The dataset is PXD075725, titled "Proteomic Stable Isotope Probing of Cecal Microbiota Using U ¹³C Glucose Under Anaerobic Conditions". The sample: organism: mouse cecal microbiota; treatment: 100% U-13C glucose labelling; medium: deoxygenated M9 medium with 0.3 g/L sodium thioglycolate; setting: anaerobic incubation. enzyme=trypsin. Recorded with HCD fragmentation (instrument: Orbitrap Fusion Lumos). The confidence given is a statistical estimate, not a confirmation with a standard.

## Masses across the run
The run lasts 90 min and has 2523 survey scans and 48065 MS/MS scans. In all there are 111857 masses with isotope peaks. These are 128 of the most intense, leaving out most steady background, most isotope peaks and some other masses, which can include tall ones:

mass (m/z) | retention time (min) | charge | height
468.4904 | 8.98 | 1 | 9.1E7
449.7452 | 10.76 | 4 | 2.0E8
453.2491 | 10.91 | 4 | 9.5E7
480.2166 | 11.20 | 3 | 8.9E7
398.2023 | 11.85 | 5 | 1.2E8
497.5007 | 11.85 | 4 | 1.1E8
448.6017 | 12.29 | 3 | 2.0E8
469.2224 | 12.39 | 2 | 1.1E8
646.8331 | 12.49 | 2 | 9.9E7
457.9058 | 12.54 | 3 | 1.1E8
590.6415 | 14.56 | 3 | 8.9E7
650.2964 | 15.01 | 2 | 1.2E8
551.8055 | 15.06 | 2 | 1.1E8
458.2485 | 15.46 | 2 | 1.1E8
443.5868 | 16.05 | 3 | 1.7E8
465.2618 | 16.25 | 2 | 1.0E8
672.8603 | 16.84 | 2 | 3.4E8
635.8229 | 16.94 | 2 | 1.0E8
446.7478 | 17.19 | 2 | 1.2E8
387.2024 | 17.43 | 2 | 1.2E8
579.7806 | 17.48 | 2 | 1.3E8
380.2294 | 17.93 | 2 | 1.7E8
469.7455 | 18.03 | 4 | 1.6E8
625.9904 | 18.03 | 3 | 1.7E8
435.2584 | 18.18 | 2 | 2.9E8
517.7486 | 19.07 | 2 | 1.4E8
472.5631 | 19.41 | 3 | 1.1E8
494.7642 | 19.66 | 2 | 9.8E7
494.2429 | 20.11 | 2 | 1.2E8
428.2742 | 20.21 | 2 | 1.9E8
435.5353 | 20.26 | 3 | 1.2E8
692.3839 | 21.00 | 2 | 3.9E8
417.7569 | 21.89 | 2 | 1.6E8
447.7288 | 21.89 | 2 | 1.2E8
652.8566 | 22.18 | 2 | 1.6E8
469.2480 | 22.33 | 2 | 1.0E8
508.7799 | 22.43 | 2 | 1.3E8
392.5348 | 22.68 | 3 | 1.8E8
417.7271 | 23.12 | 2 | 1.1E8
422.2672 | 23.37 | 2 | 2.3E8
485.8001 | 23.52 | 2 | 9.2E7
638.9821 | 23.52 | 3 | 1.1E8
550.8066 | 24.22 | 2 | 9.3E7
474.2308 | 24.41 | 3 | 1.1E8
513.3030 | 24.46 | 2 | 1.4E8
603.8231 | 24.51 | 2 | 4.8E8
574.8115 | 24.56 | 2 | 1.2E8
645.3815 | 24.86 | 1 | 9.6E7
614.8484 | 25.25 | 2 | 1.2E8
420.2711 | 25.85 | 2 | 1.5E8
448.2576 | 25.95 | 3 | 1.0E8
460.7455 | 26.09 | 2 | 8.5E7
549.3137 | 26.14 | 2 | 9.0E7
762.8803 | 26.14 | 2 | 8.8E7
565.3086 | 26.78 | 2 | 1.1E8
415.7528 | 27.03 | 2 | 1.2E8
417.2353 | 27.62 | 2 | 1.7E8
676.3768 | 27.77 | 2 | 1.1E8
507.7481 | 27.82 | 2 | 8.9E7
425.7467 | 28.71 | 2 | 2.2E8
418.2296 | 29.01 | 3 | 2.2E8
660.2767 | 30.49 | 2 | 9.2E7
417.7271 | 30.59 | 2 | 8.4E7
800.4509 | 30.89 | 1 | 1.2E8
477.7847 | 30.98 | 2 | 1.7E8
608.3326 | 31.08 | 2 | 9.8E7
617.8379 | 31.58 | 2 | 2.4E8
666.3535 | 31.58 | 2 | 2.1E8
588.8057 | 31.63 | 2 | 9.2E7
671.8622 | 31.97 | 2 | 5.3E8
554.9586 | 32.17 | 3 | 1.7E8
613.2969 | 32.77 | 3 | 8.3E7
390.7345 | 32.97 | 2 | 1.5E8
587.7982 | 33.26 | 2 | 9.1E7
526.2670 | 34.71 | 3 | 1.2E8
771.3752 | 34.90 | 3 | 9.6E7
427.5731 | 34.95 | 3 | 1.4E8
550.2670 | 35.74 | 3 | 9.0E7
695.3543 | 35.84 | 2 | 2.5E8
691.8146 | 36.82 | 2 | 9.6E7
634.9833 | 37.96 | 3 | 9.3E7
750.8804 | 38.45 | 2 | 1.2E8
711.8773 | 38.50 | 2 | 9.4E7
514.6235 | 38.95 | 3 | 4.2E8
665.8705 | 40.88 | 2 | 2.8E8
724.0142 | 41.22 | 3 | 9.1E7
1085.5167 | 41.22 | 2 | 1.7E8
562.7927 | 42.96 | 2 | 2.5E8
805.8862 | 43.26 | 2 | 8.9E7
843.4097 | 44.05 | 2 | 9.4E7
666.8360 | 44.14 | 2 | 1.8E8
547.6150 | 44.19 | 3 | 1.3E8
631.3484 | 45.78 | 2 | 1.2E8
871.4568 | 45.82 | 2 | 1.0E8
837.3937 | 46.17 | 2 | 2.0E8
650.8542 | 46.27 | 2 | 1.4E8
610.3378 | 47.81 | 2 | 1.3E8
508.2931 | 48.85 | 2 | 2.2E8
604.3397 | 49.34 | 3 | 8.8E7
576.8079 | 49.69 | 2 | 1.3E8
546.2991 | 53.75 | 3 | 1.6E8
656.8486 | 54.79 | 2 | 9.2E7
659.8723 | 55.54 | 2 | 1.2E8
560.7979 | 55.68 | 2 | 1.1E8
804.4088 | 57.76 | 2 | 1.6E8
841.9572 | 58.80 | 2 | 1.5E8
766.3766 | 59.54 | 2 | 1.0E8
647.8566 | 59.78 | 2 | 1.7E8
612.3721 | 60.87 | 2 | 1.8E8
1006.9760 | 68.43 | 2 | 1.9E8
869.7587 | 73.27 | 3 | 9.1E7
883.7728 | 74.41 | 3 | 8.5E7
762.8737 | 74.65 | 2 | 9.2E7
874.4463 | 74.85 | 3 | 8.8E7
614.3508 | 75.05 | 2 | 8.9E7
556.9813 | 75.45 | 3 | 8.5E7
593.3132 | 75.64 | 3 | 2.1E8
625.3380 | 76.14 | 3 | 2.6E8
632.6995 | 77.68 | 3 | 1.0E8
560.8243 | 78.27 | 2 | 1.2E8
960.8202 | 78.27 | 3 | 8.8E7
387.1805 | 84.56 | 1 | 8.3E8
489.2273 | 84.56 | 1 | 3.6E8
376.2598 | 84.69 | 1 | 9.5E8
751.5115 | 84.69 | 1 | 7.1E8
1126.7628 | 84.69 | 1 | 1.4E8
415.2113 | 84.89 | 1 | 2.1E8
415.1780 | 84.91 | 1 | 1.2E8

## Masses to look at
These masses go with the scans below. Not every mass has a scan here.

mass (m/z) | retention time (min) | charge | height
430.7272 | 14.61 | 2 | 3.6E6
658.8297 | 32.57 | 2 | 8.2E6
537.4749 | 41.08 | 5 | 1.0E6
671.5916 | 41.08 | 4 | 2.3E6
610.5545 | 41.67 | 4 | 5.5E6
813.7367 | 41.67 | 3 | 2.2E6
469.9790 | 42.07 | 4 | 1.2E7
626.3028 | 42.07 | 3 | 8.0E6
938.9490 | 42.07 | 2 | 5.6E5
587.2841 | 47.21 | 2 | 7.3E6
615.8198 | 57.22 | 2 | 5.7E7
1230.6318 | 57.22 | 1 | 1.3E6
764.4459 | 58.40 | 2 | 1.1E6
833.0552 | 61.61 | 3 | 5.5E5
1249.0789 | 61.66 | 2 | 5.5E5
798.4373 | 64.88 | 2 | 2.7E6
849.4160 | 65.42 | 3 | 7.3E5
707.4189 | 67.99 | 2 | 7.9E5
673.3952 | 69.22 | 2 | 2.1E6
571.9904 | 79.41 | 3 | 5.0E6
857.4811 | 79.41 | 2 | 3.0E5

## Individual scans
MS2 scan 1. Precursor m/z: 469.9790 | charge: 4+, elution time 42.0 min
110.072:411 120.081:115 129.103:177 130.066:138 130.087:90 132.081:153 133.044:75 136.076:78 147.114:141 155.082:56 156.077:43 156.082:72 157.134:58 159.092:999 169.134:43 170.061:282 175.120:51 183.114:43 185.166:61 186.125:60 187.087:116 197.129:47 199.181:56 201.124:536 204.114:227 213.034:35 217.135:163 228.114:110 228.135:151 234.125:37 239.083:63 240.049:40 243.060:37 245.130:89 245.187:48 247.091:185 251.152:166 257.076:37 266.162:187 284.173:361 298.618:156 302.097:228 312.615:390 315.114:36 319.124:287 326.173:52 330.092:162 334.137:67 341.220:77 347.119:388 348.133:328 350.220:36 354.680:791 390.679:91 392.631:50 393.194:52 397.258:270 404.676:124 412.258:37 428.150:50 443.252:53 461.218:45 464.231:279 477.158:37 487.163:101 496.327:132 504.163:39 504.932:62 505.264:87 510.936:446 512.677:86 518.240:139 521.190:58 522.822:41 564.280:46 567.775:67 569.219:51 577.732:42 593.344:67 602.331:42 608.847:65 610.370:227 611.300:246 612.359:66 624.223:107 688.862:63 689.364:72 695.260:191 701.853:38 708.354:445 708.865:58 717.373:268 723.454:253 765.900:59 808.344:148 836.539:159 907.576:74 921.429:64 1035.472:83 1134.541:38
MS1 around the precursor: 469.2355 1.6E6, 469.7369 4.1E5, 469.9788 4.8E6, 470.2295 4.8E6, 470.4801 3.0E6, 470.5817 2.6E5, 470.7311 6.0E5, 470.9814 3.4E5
Putative IDs:
1. WC[+57.0215]PGC[+57.0215]GDHAILNVLHK - 0.99
What each peak is: 110.07 imm H, 129.10 y1-H2O, 130.09 y1-NH3, 133.04 imm C(cam), 147.11 y1, 159.09 imm W, 266.16 y2-H2O, 284.17 y2, 315.11 internal-C[+57.0215]PG, 319.12 a2, 341.22 internal-ILN, 347.12 b2, 350.22 internal-VLH, 397.26 y3, 412.26 internal-AILN, 487.16 internal-PGC[+57.0215]GD, 496.33 y4, 510.94 y14 3+, 521.19 b9 2+, 522.82 y9 2+, 564.28 y15 3+, 577.73 b10 2+, 593.34 y5-NH3, 608.85 y11 2+, 610.37 y5, 624.22 internal-PGC[+57.0215]GDH, 688.86 y12 2+, 689.36 y12 2+ isotope, 708.87 y13-NH3 2+, 717.37 y13 2+, 723.45 y6, 765.90 y14 2+, 836.54 y7, 907.58 y8

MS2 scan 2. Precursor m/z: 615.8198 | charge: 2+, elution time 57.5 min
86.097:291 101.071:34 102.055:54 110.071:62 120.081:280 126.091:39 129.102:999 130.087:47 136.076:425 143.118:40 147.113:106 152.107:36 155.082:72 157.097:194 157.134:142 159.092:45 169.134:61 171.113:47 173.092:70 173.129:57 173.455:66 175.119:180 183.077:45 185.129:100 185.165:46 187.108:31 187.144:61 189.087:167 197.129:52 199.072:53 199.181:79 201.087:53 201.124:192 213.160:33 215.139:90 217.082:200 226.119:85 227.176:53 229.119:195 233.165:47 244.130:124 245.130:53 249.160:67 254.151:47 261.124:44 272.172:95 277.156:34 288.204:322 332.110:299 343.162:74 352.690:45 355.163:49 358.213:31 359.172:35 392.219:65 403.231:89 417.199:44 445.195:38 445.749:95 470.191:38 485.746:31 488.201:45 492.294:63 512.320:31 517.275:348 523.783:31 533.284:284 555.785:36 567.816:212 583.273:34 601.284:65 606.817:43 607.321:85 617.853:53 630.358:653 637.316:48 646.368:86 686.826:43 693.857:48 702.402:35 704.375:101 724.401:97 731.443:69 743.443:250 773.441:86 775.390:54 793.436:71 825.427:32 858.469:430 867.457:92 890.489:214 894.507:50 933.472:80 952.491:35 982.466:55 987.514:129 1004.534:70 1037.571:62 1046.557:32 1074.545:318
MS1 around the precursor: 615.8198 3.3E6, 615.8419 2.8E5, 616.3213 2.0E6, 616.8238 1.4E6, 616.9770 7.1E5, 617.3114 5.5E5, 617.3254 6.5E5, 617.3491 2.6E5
Putative IDs:
1. GVSEDILNDLR - 0.99
What each peak is: 86.10 imm L/I, 102.06 imm E, 129.10 a2, 157.10 b2, 175.12 y1, 187.11 internal-VS, 189.09 internal-SE-CO, 199.07 internal-SE-H2O, 199.18 internal-IL-CO, 201.12 internal-DI-CO, 217.08 internal-SE, 226.12 b3-H2O, 227.18 internal-IL, 229.12 internal-DI, 244.13 b3, 288.20 y2, 332.11 internal-SED, 343.16 internal-LND, 355.16 b4-H2O, 403.23 y3, 445.20 internal-SEDI, 470.19 b5-H2O, 485.75 y8-NH3 2+, 488.20 b5, 517.28 y4, 583.27 b6-H2O, 601.28 b6, 606.82 p-H2O 2+, 630.36 y5, 743.44 y6, 858.47 y7, 987.51 y8, 1074.55 y9
Probable co-eluting peptide: ALLC[+57.0215]AAELLEK [z=2] - 147.11 y1, 185.13 b2, 702.40 y6, 773.44 y7, 933.47 y8, 1046.56 y9

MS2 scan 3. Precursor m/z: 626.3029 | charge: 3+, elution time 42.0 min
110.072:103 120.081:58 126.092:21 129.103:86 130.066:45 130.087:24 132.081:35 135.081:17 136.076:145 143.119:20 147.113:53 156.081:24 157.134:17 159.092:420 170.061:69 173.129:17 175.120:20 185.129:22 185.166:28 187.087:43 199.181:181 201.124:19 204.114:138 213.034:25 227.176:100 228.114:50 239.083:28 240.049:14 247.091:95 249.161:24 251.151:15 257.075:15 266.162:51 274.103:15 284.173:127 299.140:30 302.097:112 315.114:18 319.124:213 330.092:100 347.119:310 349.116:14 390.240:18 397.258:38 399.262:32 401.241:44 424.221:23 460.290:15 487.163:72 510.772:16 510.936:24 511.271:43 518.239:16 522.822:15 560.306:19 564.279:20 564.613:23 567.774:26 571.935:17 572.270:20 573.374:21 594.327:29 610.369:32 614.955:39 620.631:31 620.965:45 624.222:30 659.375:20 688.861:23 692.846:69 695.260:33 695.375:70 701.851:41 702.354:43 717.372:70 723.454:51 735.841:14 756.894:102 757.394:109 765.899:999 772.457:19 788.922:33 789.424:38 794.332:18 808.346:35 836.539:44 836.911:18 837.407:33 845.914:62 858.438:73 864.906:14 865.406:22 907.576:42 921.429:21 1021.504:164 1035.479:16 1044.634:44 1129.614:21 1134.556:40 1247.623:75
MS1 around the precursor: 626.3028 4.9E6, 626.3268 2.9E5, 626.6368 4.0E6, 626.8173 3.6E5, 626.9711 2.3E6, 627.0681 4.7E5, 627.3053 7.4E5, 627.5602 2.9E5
The same neutral mass as scan 1, in a different charge state and at about the same time. The peaks in common include that scan's y7, y8, y9 2+, y12 2+, y13 2+, y14 2+, y14 3+ and y15 3+.
Putative IDs:
1. WC[+57.0215]PGC[+57.0215]GDHAILNVLHK - 0.99
What each peak is: 110.07 imm H, 129.10 y1-H2O, 130.09 y1-NH3, 147.11 y1, 157.13 internal-AI-CO, 159.09 imm W, 185.13 internal-AI, 199.18 internal-IL-CO, 227.18 internal-IL, 251.15 internal-LH, 266.16 y2-H2O, 284.17 y2, 315.11 internal-C[+57.0215]PG, 319.12 a2, 347.12 b2, 397.26 y3, 487.16 internal-PGC[+57.0215]GD, 510.94 y14 3+, 511.27 y14 3+ isotope, 522.82 y9 2+, 564.28 y15 3+, 564.61 y15 3+ isotope, 610.37 y5, 620.63 p-NH3 3+, 620.97 p-NH3 3+ isotope, 624.22 internal-PGC[+57.0215]GDH, 688.86 y12 2+, 717.37 y13 2+, 723.45 y6, 756.89 y14-H2O 2+, 757.39 y14-H2O 2+ isotope, 765.90 y14 2+, 836.54 y7, 836.91 y15-H2O 2+, 837.41 y15-NH3 2+, 845.91 y15 2+, 907.58 y8, 1044.63 y9

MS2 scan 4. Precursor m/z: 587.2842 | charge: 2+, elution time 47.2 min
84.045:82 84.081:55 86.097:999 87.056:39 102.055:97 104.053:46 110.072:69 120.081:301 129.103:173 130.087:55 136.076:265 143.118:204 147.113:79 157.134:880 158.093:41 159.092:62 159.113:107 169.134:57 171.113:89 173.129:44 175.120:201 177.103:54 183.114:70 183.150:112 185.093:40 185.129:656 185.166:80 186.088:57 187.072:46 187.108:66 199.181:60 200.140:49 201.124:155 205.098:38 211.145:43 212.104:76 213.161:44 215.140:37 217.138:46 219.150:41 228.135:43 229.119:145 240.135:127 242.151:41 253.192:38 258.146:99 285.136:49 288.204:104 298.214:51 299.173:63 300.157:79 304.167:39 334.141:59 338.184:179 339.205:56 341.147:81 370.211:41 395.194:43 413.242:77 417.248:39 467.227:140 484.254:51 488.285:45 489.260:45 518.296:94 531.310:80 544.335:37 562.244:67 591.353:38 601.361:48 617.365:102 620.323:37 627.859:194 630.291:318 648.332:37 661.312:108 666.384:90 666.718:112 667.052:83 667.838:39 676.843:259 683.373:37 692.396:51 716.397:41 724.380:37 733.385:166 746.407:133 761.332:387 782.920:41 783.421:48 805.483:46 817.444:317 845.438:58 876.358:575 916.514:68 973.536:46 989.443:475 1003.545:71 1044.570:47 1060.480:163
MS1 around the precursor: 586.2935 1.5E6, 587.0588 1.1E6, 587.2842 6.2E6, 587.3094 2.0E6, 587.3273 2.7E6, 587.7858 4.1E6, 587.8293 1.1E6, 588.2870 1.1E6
Putative IDs:
1. LALDMYEYR - 0.99
What each peak is: 84.05 imm E-H2O, 86.10 imm L/I, 102.06 imm E, 104.05 imm M, 136.08 imm Y, 157.13 a2, 158.09 y1-NH3, 175.12 y1, 185.13 b2, 201.12 internal-LD-CO, 229.12 internal-LD, 298.21 b3, 300.16 internal-ALD, 338.18 y2, 413.24 b4, 467.23 y3, 630.29 y4, 761.33 y5, 876.36 y6, 989.44 y7, 1060.48 y8
Probable co-eluting peptide: AGIQLTPTFVK [z=2] - 147.11 y1, 242.15 b3, 370.21 b4, 591.35 y5, 692.40 y6, 805.48 y7

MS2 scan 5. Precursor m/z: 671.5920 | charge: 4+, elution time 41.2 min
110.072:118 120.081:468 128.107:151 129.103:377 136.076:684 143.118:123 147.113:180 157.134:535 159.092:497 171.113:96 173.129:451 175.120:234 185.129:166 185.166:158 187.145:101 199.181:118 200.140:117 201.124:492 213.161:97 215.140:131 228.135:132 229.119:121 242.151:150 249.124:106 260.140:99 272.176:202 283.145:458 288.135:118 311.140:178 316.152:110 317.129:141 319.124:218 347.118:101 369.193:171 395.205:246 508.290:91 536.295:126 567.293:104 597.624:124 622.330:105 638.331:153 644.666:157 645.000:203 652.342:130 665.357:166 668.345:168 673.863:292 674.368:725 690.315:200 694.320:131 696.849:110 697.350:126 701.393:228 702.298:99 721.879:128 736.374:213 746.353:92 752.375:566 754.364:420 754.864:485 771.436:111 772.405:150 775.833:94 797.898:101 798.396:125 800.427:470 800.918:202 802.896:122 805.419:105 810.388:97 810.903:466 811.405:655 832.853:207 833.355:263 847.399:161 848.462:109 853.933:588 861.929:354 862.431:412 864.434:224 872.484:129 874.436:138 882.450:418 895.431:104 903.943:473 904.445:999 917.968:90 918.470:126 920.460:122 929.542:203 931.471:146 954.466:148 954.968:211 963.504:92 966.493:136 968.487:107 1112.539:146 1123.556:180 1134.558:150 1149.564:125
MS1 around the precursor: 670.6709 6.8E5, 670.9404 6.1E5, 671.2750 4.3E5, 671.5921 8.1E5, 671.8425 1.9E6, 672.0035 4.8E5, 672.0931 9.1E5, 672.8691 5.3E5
Putative IDs:
1. KGAYFANPAYVQIHPTC[+57.0215]IPVHGDK - 0.90
What each peak is: 110.07 imm H, 120.08 imm F, 129.10 y1-H2O, 136.08 imm Y, 147.11 y1, 567.29 b5, 638.33 b6, 644.67 y17 3+, 645.00 y17 3+ isotope, 652.34 y6, 752.38 b7, 800.92 y14 2+, 882.45 y15 2+, 917.97 y16 2+, 918.47 y16 2+ isotope, 920.46 b9, 966.49 y17 2+, 1123.56 y10

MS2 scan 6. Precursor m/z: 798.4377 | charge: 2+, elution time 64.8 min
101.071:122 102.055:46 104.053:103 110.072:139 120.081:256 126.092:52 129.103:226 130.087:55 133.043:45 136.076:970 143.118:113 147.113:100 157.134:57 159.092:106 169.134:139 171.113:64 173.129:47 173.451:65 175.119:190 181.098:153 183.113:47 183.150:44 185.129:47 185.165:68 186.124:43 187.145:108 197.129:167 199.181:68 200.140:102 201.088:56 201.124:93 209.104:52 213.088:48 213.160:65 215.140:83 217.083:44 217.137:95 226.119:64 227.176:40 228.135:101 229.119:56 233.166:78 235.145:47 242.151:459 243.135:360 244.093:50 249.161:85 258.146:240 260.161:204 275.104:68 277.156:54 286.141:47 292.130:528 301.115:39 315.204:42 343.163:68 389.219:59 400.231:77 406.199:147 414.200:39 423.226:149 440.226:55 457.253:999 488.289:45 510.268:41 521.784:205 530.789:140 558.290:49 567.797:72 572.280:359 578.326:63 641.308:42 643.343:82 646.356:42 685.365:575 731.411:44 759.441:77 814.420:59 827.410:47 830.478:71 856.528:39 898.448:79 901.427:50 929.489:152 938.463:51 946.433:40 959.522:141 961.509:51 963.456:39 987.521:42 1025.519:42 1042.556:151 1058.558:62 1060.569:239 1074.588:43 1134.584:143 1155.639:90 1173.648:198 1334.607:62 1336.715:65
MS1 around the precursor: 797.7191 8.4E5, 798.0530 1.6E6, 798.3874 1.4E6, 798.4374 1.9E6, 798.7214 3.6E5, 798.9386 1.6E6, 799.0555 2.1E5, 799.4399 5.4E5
Putative IDs:
1. VPYKGTLAETIYQL - 0.99
What each peak is: 101.07 imm Q, 102.06 imm E, 136.08 imm Y, 169.13 a2, 197.13 b2, 242.15 y2-H2O, 243.14 y2-NH3, 260.16 y2, 389.22 internal-PYK, 406.20 y3-NH3, 423.23 y3, 488.29 b4, 521.78 b10-H2O 2+, 530.79 b10 2+, 578.33 b11-H2O 2+, 646.36 b6, 759.44 b7, 830.48 b8, 959.52 b9, 1042.56 b10-H2O, 1060.57 b10, 1155.64 b11-H2O, 1173.65 b11, 1336.72 b12

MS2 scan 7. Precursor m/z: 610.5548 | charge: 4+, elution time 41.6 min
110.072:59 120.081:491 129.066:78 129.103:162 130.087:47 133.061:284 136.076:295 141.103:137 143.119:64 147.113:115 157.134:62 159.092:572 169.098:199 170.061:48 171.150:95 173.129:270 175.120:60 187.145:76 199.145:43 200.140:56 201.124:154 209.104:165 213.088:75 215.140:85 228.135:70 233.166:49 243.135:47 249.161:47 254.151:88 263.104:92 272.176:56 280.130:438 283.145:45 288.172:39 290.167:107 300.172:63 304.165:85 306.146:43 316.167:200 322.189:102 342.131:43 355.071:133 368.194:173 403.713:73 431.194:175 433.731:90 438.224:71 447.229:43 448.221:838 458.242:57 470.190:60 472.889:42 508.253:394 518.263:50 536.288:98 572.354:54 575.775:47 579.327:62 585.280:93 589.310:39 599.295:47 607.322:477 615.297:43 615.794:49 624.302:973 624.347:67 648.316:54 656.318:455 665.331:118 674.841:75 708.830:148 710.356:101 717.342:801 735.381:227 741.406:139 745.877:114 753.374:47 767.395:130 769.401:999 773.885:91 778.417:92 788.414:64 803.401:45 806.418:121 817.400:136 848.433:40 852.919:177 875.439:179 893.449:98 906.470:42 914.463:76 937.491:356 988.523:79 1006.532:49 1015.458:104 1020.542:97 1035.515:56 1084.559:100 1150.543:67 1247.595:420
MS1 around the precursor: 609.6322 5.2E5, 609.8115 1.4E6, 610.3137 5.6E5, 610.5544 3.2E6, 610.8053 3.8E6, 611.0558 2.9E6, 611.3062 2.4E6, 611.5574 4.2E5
Putative IDs:
1. AHIGEVQASIWPDEQIETC[+57.0215]KK - 0.99
What each peak is: 110.07 imm H, 129.10 y1-H2O, 130.09 y1-NH3, 147.11 y1, 159.09 imm W, 173.13 internal-SI-CO, 200.14 internal-VQ-CO, 201.12 internal-SI, 209.10 b2, 213.09 internal-PD, 215.14 internal-IE-CO, 228.14 internal-VQ, 243.14 internal-IE, 272.18 internal-IW-CO, 300.17 internal-IW, 304.17 b6 2+, 322.19 b3, 342.13 internal-PDE, 368.19 b7 2+, 403.71 b8 2+, 438.22 b9-H2O 2+, 447.23 b9 2+, 458.24 internal-ASIW, 470.19 internal-PDEQ, 508.25 b5, 518.26 y8 2+, 536.29 y4, 575.78 y9 2+, 579.33 a6, 589.31 b6-H2O, 607.32 b6, 615.30 y10-H2O 2+, 615.79 y10-NH3 2+, 624.30 y10 2+, 665.33 y5, 708.83 y11-NH3 2+, 717.34 y11 2+, 735.38 b7, 773.89 y12 2+, 778.42 y6, 788.41 b8-H2O, 806.42 b8, 817.40 y13 2+, 852.92 y14 2+, 875.44 b9-H2O, 893.45 b9, 906.47 y7, 988.52 b10-H2O, 1006.53 b10, 1035.52 y8, 1150.54 y9, 1247.60 y10

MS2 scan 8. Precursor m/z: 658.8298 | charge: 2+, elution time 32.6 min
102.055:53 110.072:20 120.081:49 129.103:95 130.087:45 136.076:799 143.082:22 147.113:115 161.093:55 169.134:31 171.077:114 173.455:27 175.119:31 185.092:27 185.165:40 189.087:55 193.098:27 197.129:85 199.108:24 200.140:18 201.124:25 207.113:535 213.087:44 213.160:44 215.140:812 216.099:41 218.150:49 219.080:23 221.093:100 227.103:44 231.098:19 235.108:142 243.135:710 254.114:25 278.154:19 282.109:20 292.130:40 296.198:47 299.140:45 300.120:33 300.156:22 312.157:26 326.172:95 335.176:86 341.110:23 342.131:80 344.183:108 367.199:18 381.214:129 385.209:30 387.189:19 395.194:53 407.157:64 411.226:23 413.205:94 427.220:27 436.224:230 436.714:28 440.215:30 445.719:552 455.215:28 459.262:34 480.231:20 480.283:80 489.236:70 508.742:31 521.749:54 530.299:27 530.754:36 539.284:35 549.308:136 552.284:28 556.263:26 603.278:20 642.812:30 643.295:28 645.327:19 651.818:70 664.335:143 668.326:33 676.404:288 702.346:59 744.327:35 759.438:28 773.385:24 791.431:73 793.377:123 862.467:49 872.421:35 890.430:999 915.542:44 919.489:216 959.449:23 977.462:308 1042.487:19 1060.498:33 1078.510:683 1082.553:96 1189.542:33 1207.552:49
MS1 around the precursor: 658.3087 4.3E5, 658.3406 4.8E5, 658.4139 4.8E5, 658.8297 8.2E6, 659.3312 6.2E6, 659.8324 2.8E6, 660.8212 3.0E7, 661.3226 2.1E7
Putative IDs:
1. AYYGADPVVYAK - 0.99
What each peak is: 129.10 y1-H2O, 130.09 y1-NH3, 136.08 imm Y, 147.11 y1, 200.14 y2-H2O, 201.12 y2-NH3, 207.11 a2, 218.15 y2, 235.11 b2, 292.13 internal-YGA, 296.20 internal-PVV, 312.16 internal-DPV, 381.21 y3, 407.16 internal-YGAD, 411.23 internal-DPVV, 459.26 internal-PVVY, 480.28 y4, 530.30 internal-PVVYA, 676.40 y6, 791.43 y7, 862.47 y8, 919.49 y9, 1082.55 y10

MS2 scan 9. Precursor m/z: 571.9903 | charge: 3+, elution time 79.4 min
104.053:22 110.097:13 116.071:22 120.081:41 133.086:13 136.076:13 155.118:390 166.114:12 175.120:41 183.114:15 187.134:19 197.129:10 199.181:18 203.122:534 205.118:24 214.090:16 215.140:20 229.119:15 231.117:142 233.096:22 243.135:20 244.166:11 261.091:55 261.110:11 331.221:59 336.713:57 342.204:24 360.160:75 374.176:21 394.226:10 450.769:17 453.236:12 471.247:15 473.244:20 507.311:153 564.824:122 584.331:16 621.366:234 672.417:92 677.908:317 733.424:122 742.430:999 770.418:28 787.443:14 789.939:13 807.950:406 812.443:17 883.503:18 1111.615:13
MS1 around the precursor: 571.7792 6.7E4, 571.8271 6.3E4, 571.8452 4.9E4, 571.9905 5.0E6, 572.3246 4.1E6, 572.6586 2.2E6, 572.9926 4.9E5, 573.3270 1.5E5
Putative IDs:
1. VMELLDLIDLVERR - 0.99
What each peak is: 104.05 imm M, 166.11 y2 2+, 175.12 y1, 203.12 a2, 215.14 internal-EL-CO, 229.12 internal-LD, 231.12 b2, 233.10 internal-ME-CO, 243.14 internal-EL, 261.09 internal-ME, 331.22 y2, 336.71 y5 2+, 342.20 internal-LLD, 360.16 b3, 374.18 internal-MEL, 394.23 y6 2+, 450.77 y7 2+, 471.25 internal-ELLD, 473.24 b4, 507.31 y8 2+, 564.82 y9 2+, 621.37 y10 2+, 672.42 y5, 677.91 y11 2+, 733.42 y12-H2O 2+, 742.43 y12 2+, 787.44 y6, 807.95 y13 2+, 883.50 y7-NH3, 1111.62 y9-NH3

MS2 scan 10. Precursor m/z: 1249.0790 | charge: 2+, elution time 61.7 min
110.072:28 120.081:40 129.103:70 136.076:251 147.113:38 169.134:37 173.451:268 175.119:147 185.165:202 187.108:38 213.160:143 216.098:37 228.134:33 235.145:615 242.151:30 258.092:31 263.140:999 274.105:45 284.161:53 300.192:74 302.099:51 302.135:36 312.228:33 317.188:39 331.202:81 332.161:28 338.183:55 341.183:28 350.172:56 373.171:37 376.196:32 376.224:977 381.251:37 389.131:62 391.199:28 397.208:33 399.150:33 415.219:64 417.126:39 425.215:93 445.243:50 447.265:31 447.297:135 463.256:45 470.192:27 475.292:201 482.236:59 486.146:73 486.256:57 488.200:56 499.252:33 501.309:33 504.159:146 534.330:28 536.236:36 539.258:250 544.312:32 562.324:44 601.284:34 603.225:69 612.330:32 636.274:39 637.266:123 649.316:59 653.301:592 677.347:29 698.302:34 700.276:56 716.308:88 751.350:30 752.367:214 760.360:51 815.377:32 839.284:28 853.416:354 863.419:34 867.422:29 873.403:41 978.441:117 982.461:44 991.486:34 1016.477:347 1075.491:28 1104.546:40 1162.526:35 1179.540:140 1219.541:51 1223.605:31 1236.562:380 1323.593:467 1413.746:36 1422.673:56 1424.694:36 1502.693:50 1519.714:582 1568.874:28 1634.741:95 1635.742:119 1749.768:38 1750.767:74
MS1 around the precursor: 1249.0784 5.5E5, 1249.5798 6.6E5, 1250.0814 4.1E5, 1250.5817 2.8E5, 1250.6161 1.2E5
Putative IDs:
1. YVLVSDADDPVSGYYTVNGGSYR - 0.99
What each peak is: 136.08 imm Y, 175.12 y1, 185.17 internal-VL-CO, 187.11 internal-VS, 213.16 internal-VL, 235.15 a2, 263.14 b2, 274.11 internal-SDA, 284.16 internal-PVS, 300.19 internal-LVS, 302.10 internal-DAD, 302.14 internal-VSD, 312.23 internal-VLV, 338.18 y2, 341.18 internal-PVSG, 373.17 internal-VSDA, 376.22 b3, 389.13 internal-SDAD, 399.15 internal-ADDP, 415.22 internal-LVSD, 417.13 internal-DADD, 425.22 y3, 447.30 a4, 475.29 b4, 482.24 y4, 534.33 a5, 539.26 y5, 544.31 b5-H2O, 562.32 b5, 636.27 y6-NH3, 653.30 y6, 677.35 b6, 751.35 y14-H2O 2+, 752.37 y7, 760.36 y14 2+, 853.42 y8, 863.42 b8, 978.44 b9, 1016.48 y9, 1075.49 b10, 1162.53 y10-NH3, 1179.54 y10, 1219.54 y11-NH3, 1236.56 y11, 1323.59 y12, 1422.67 y13, 1502.69 y14-NH3, 1519.71 y14, 1634.74 y15, 1635.74 y15 isotope, 1749.77 y16, 1750.77 y16 isotope

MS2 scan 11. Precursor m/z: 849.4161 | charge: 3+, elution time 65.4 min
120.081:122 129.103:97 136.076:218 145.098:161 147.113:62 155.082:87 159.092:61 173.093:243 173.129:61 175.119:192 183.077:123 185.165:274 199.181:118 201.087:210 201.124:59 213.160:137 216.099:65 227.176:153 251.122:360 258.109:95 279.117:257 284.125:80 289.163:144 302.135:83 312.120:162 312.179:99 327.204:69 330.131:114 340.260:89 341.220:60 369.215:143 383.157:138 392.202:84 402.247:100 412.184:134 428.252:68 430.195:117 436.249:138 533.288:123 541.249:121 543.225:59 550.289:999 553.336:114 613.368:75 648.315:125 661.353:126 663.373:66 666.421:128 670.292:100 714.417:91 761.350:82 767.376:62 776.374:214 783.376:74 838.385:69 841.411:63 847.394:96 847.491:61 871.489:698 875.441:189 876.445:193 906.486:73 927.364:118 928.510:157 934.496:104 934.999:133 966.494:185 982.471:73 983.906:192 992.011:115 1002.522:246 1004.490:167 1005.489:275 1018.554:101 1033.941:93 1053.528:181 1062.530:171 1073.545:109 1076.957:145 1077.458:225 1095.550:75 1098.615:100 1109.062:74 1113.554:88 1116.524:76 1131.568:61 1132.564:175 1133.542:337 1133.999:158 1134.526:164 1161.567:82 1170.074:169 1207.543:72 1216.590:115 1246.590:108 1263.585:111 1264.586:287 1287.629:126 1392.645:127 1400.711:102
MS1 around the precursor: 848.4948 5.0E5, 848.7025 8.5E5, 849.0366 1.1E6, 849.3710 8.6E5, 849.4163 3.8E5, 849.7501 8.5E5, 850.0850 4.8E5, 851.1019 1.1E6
Putative IDs: no reliable match

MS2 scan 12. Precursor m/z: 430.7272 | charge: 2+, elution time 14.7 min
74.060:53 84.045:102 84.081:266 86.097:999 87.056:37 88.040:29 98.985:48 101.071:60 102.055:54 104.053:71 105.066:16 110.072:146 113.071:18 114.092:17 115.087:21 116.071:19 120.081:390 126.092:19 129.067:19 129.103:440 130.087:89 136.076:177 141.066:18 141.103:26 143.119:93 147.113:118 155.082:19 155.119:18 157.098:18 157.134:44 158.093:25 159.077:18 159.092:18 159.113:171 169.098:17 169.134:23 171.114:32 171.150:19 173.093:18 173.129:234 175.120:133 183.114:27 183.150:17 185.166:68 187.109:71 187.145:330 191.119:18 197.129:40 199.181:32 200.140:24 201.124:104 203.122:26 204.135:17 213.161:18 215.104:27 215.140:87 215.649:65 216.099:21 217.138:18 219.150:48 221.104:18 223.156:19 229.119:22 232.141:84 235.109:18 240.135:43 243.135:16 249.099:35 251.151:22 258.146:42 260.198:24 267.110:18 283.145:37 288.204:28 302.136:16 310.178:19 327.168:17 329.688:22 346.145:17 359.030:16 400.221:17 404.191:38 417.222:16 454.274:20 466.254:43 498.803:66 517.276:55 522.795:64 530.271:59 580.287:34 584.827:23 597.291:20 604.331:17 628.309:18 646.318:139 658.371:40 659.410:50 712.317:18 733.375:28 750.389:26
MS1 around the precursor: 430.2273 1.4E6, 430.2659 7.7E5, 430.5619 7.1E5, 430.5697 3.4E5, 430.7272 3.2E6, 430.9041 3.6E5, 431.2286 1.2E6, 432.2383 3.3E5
Putative IDs:
1. TIELGDGR - 0.65
2. something unlisted - 0.35
What each peak is: 74.06 a1, 84.05 imm E-H2O, 86.10 imm L/I, 88.04 imm D, 102.06 imm E, 158.09 y1-NH3, 175.12 y1, 187.15 a2, 197.13 b2-H2O, 215.14 b2, 232.14 y2, 404.19 y4, 517.28 y5, 628.31 y6-H2O, 646.32 y6

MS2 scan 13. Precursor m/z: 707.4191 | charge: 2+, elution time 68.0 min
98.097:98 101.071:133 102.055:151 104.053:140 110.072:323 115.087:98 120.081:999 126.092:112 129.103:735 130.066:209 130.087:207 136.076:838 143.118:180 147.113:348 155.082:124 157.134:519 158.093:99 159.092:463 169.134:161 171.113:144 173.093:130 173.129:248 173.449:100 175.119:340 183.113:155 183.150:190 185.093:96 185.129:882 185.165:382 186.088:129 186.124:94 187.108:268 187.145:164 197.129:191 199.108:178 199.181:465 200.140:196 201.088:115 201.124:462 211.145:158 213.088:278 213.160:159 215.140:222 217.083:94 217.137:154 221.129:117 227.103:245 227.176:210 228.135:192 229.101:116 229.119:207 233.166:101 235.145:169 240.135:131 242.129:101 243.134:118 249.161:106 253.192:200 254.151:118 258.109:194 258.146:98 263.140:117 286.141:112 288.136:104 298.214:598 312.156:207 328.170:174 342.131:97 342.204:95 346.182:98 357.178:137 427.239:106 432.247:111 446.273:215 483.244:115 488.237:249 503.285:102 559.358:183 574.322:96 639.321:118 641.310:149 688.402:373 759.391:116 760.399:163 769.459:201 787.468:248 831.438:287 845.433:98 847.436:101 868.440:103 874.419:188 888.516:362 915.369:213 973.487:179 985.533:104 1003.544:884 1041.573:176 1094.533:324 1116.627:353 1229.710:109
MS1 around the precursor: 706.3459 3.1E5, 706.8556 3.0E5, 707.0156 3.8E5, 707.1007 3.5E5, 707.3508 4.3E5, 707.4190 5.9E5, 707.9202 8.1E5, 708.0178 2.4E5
Putative IDs:
1. IALIDTVEIGTIR - 0.99
What each peak is: 102.06 imm E, 157.13 a2, 158.09 y1-NH3, 175.12 y1, 185.13 b2, 298.21 b3, 342.20 internal-LID, 446.27 y4, 559.36 y5, 688.40 y6, 769.46 y7-H2O, 787.47 y7, 888.52 y8, 985.53 y9-H2O, 1003.54 y9, 1116.63 y10, 1229.71 y11

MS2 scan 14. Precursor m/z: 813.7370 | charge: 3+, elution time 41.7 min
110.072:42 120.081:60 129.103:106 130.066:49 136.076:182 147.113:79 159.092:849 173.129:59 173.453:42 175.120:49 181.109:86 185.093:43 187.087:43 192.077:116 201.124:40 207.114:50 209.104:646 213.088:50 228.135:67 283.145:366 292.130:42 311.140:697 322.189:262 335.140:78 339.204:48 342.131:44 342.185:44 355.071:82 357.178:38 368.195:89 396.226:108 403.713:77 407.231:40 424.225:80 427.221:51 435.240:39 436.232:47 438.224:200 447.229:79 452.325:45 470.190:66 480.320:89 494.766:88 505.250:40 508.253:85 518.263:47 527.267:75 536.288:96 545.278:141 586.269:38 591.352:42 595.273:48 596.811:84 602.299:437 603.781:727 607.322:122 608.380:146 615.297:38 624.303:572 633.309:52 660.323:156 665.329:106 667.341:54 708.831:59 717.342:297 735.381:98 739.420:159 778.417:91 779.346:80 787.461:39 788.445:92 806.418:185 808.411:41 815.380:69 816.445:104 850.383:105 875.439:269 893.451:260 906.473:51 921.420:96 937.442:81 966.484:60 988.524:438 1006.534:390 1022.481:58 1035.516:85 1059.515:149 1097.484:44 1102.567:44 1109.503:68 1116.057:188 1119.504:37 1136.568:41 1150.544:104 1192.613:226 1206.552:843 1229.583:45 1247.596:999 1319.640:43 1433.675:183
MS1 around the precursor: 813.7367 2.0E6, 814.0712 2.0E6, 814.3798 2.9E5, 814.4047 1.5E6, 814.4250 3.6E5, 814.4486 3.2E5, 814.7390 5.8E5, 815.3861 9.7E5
The same neutral mass as scan 7, at another charge and at about the same time. The peaks in common include scan 7's y6, y7, y8, y8 2+, y9, y10, y10 2+ and y11 2+.
Putative IDs:
1. AHIGEVQASIWPDEQIETC[+57.0215]KK - 0.99
What each peak is: 110.07 imm H, 129.10 y1-H2O, 147.11 y1, 159.09 imm W, 173.13 internal-SI-CO, 181.11 a2, 185.09 internal-PD-CO, 201.12 internal-SI, 209.10 b2, 213.09 internal-PD, 228.14 internal-VQ, 322.19 b3, 342.13 internal-PDE, 357.18 internal-EVQ, 368.20 b7 2+, 403.71 b8 2+, 435.24 y3, 438.22 b9-H2O 2+, 447.23 b9 2+, 470.19 internal-PDEQ, 494.77 b10-H2O 2+, 508.25 b5, 518.26 y8 2+, 536.29 y4, 596.81 b11 2+, 607.32 b6, 615.30 y10-H2O 2+, 624.30 y10 2+, 665.33 y5, 708.83 y11-NH3 2+, 717.34 y11 2+, 735.38 b7, 778.42 y6, 806.42 b8, 875.44 b9-H2O, 893.45 b9, 906.47 y7, 966.48 y16 2+, 988.52 b10-H2O, 1006.53 b10, 1035.52 y8, 1059.52 y18 2+, 1116.06 y19 2+, 1150.54 y9, 1192.61 b11, 1229.58 y10-H2O, 1247.60 y10, 1433.68 y11

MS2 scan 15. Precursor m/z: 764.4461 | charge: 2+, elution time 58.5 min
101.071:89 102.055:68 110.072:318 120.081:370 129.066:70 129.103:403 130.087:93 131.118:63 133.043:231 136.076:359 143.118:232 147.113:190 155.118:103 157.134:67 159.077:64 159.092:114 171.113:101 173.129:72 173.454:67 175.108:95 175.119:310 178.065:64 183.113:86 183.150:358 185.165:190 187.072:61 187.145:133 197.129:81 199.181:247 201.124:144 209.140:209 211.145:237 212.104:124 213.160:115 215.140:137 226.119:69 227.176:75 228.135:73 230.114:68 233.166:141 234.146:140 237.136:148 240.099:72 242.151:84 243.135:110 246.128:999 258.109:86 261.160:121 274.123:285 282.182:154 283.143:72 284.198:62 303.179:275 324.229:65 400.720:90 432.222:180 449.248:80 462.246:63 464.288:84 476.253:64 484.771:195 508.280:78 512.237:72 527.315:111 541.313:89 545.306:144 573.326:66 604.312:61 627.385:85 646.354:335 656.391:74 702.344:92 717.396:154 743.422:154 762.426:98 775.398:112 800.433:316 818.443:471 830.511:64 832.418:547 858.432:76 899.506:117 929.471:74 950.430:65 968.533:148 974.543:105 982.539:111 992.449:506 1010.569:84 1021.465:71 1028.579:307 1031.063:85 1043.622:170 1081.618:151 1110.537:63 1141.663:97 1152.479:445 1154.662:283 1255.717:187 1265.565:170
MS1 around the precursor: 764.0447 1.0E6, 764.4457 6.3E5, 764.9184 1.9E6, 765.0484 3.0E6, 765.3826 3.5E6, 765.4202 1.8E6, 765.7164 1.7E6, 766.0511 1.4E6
Putative IDs: unknown

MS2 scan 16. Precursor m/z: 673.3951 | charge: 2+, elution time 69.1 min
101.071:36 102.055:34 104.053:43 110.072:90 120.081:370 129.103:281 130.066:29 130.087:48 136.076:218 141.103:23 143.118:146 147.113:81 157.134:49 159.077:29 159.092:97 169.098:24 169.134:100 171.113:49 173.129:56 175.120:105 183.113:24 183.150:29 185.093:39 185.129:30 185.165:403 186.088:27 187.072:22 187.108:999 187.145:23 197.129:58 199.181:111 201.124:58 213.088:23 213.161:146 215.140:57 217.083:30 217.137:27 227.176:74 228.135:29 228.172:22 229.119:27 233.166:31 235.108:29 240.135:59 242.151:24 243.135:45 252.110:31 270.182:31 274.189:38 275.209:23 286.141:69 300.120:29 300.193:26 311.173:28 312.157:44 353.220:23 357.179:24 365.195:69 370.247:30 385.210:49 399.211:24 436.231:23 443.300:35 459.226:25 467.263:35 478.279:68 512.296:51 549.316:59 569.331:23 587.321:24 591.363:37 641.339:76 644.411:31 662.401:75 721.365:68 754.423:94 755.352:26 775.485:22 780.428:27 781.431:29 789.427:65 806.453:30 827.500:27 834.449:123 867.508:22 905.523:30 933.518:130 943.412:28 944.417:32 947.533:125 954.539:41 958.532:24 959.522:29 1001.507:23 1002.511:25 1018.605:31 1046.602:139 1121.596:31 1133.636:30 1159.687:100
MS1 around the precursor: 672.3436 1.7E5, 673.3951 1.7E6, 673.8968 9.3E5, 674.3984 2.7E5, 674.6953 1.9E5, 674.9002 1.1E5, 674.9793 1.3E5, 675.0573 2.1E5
Putative IDs:
1. VLGDLAINHIIPA - 0.99
What each peak is: 110.07 imm H, 169.10 y2-H2O, 185.17 a2, 187.11 y2, 213.16 b2, 270.18 b3, 286.14 internal-LGD, 300.19 y3, 357.18 internal-GDLA, 365.20 internal-INH, 385.21 b4, 436.23 internal-AINH, 467.26 b9 2+, 478.28 internal-INHI, 569.33 b6, 905.52 a9, 933.52 b9, 1018.61 a10, 1046.60 b10, 1133.64 y11, 1159.69 b11

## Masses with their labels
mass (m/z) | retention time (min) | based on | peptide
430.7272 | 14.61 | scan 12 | TIELGDGR (uncertain)
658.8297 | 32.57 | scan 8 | AYYGADPVVYAK
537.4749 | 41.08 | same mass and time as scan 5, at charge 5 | KGAYFANPAYVQIHPTC[+57.0215]IPVHGDK
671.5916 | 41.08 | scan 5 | KGAYFANPAYVQIHPTC[+57.0215]IPVHGDK
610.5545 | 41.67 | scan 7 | AHIGEVQASIWPDEQIETC[+57.0215]KK
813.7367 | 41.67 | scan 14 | AHIGEVQASIWPDEQIETC[+57.0215]KK
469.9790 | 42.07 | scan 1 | WC[+57.0215]PGC[+57.0215]GDHAILNVLHK
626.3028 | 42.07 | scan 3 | WC[+57.0215]PGC[+57.0215]GDHAILNVLHK
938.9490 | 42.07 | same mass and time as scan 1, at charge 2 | WC[+57.0215]PGC[+57.0215]GDHAILNVLHK
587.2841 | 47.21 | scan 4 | LALDMYEYR
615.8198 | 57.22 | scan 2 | GVSEDILNDLR
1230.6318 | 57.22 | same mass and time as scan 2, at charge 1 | GVSEDILNDLR
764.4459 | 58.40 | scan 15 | no label
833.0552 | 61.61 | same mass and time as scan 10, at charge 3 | YVLVSDADDPVSGYYTVNGGSYR
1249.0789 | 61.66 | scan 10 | YVLVSDADDPVSGYYTVNGGSYR
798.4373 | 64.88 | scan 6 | VPYKGTLAETIYQL
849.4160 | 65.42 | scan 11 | no label
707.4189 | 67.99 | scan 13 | IALIDTVEIGTIR
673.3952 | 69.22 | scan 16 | VLGDLAINHIIPA
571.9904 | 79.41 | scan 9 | VMELLDLIDLVERR
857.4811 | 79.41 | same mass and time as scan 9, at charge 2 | VMELLDLIDLVERR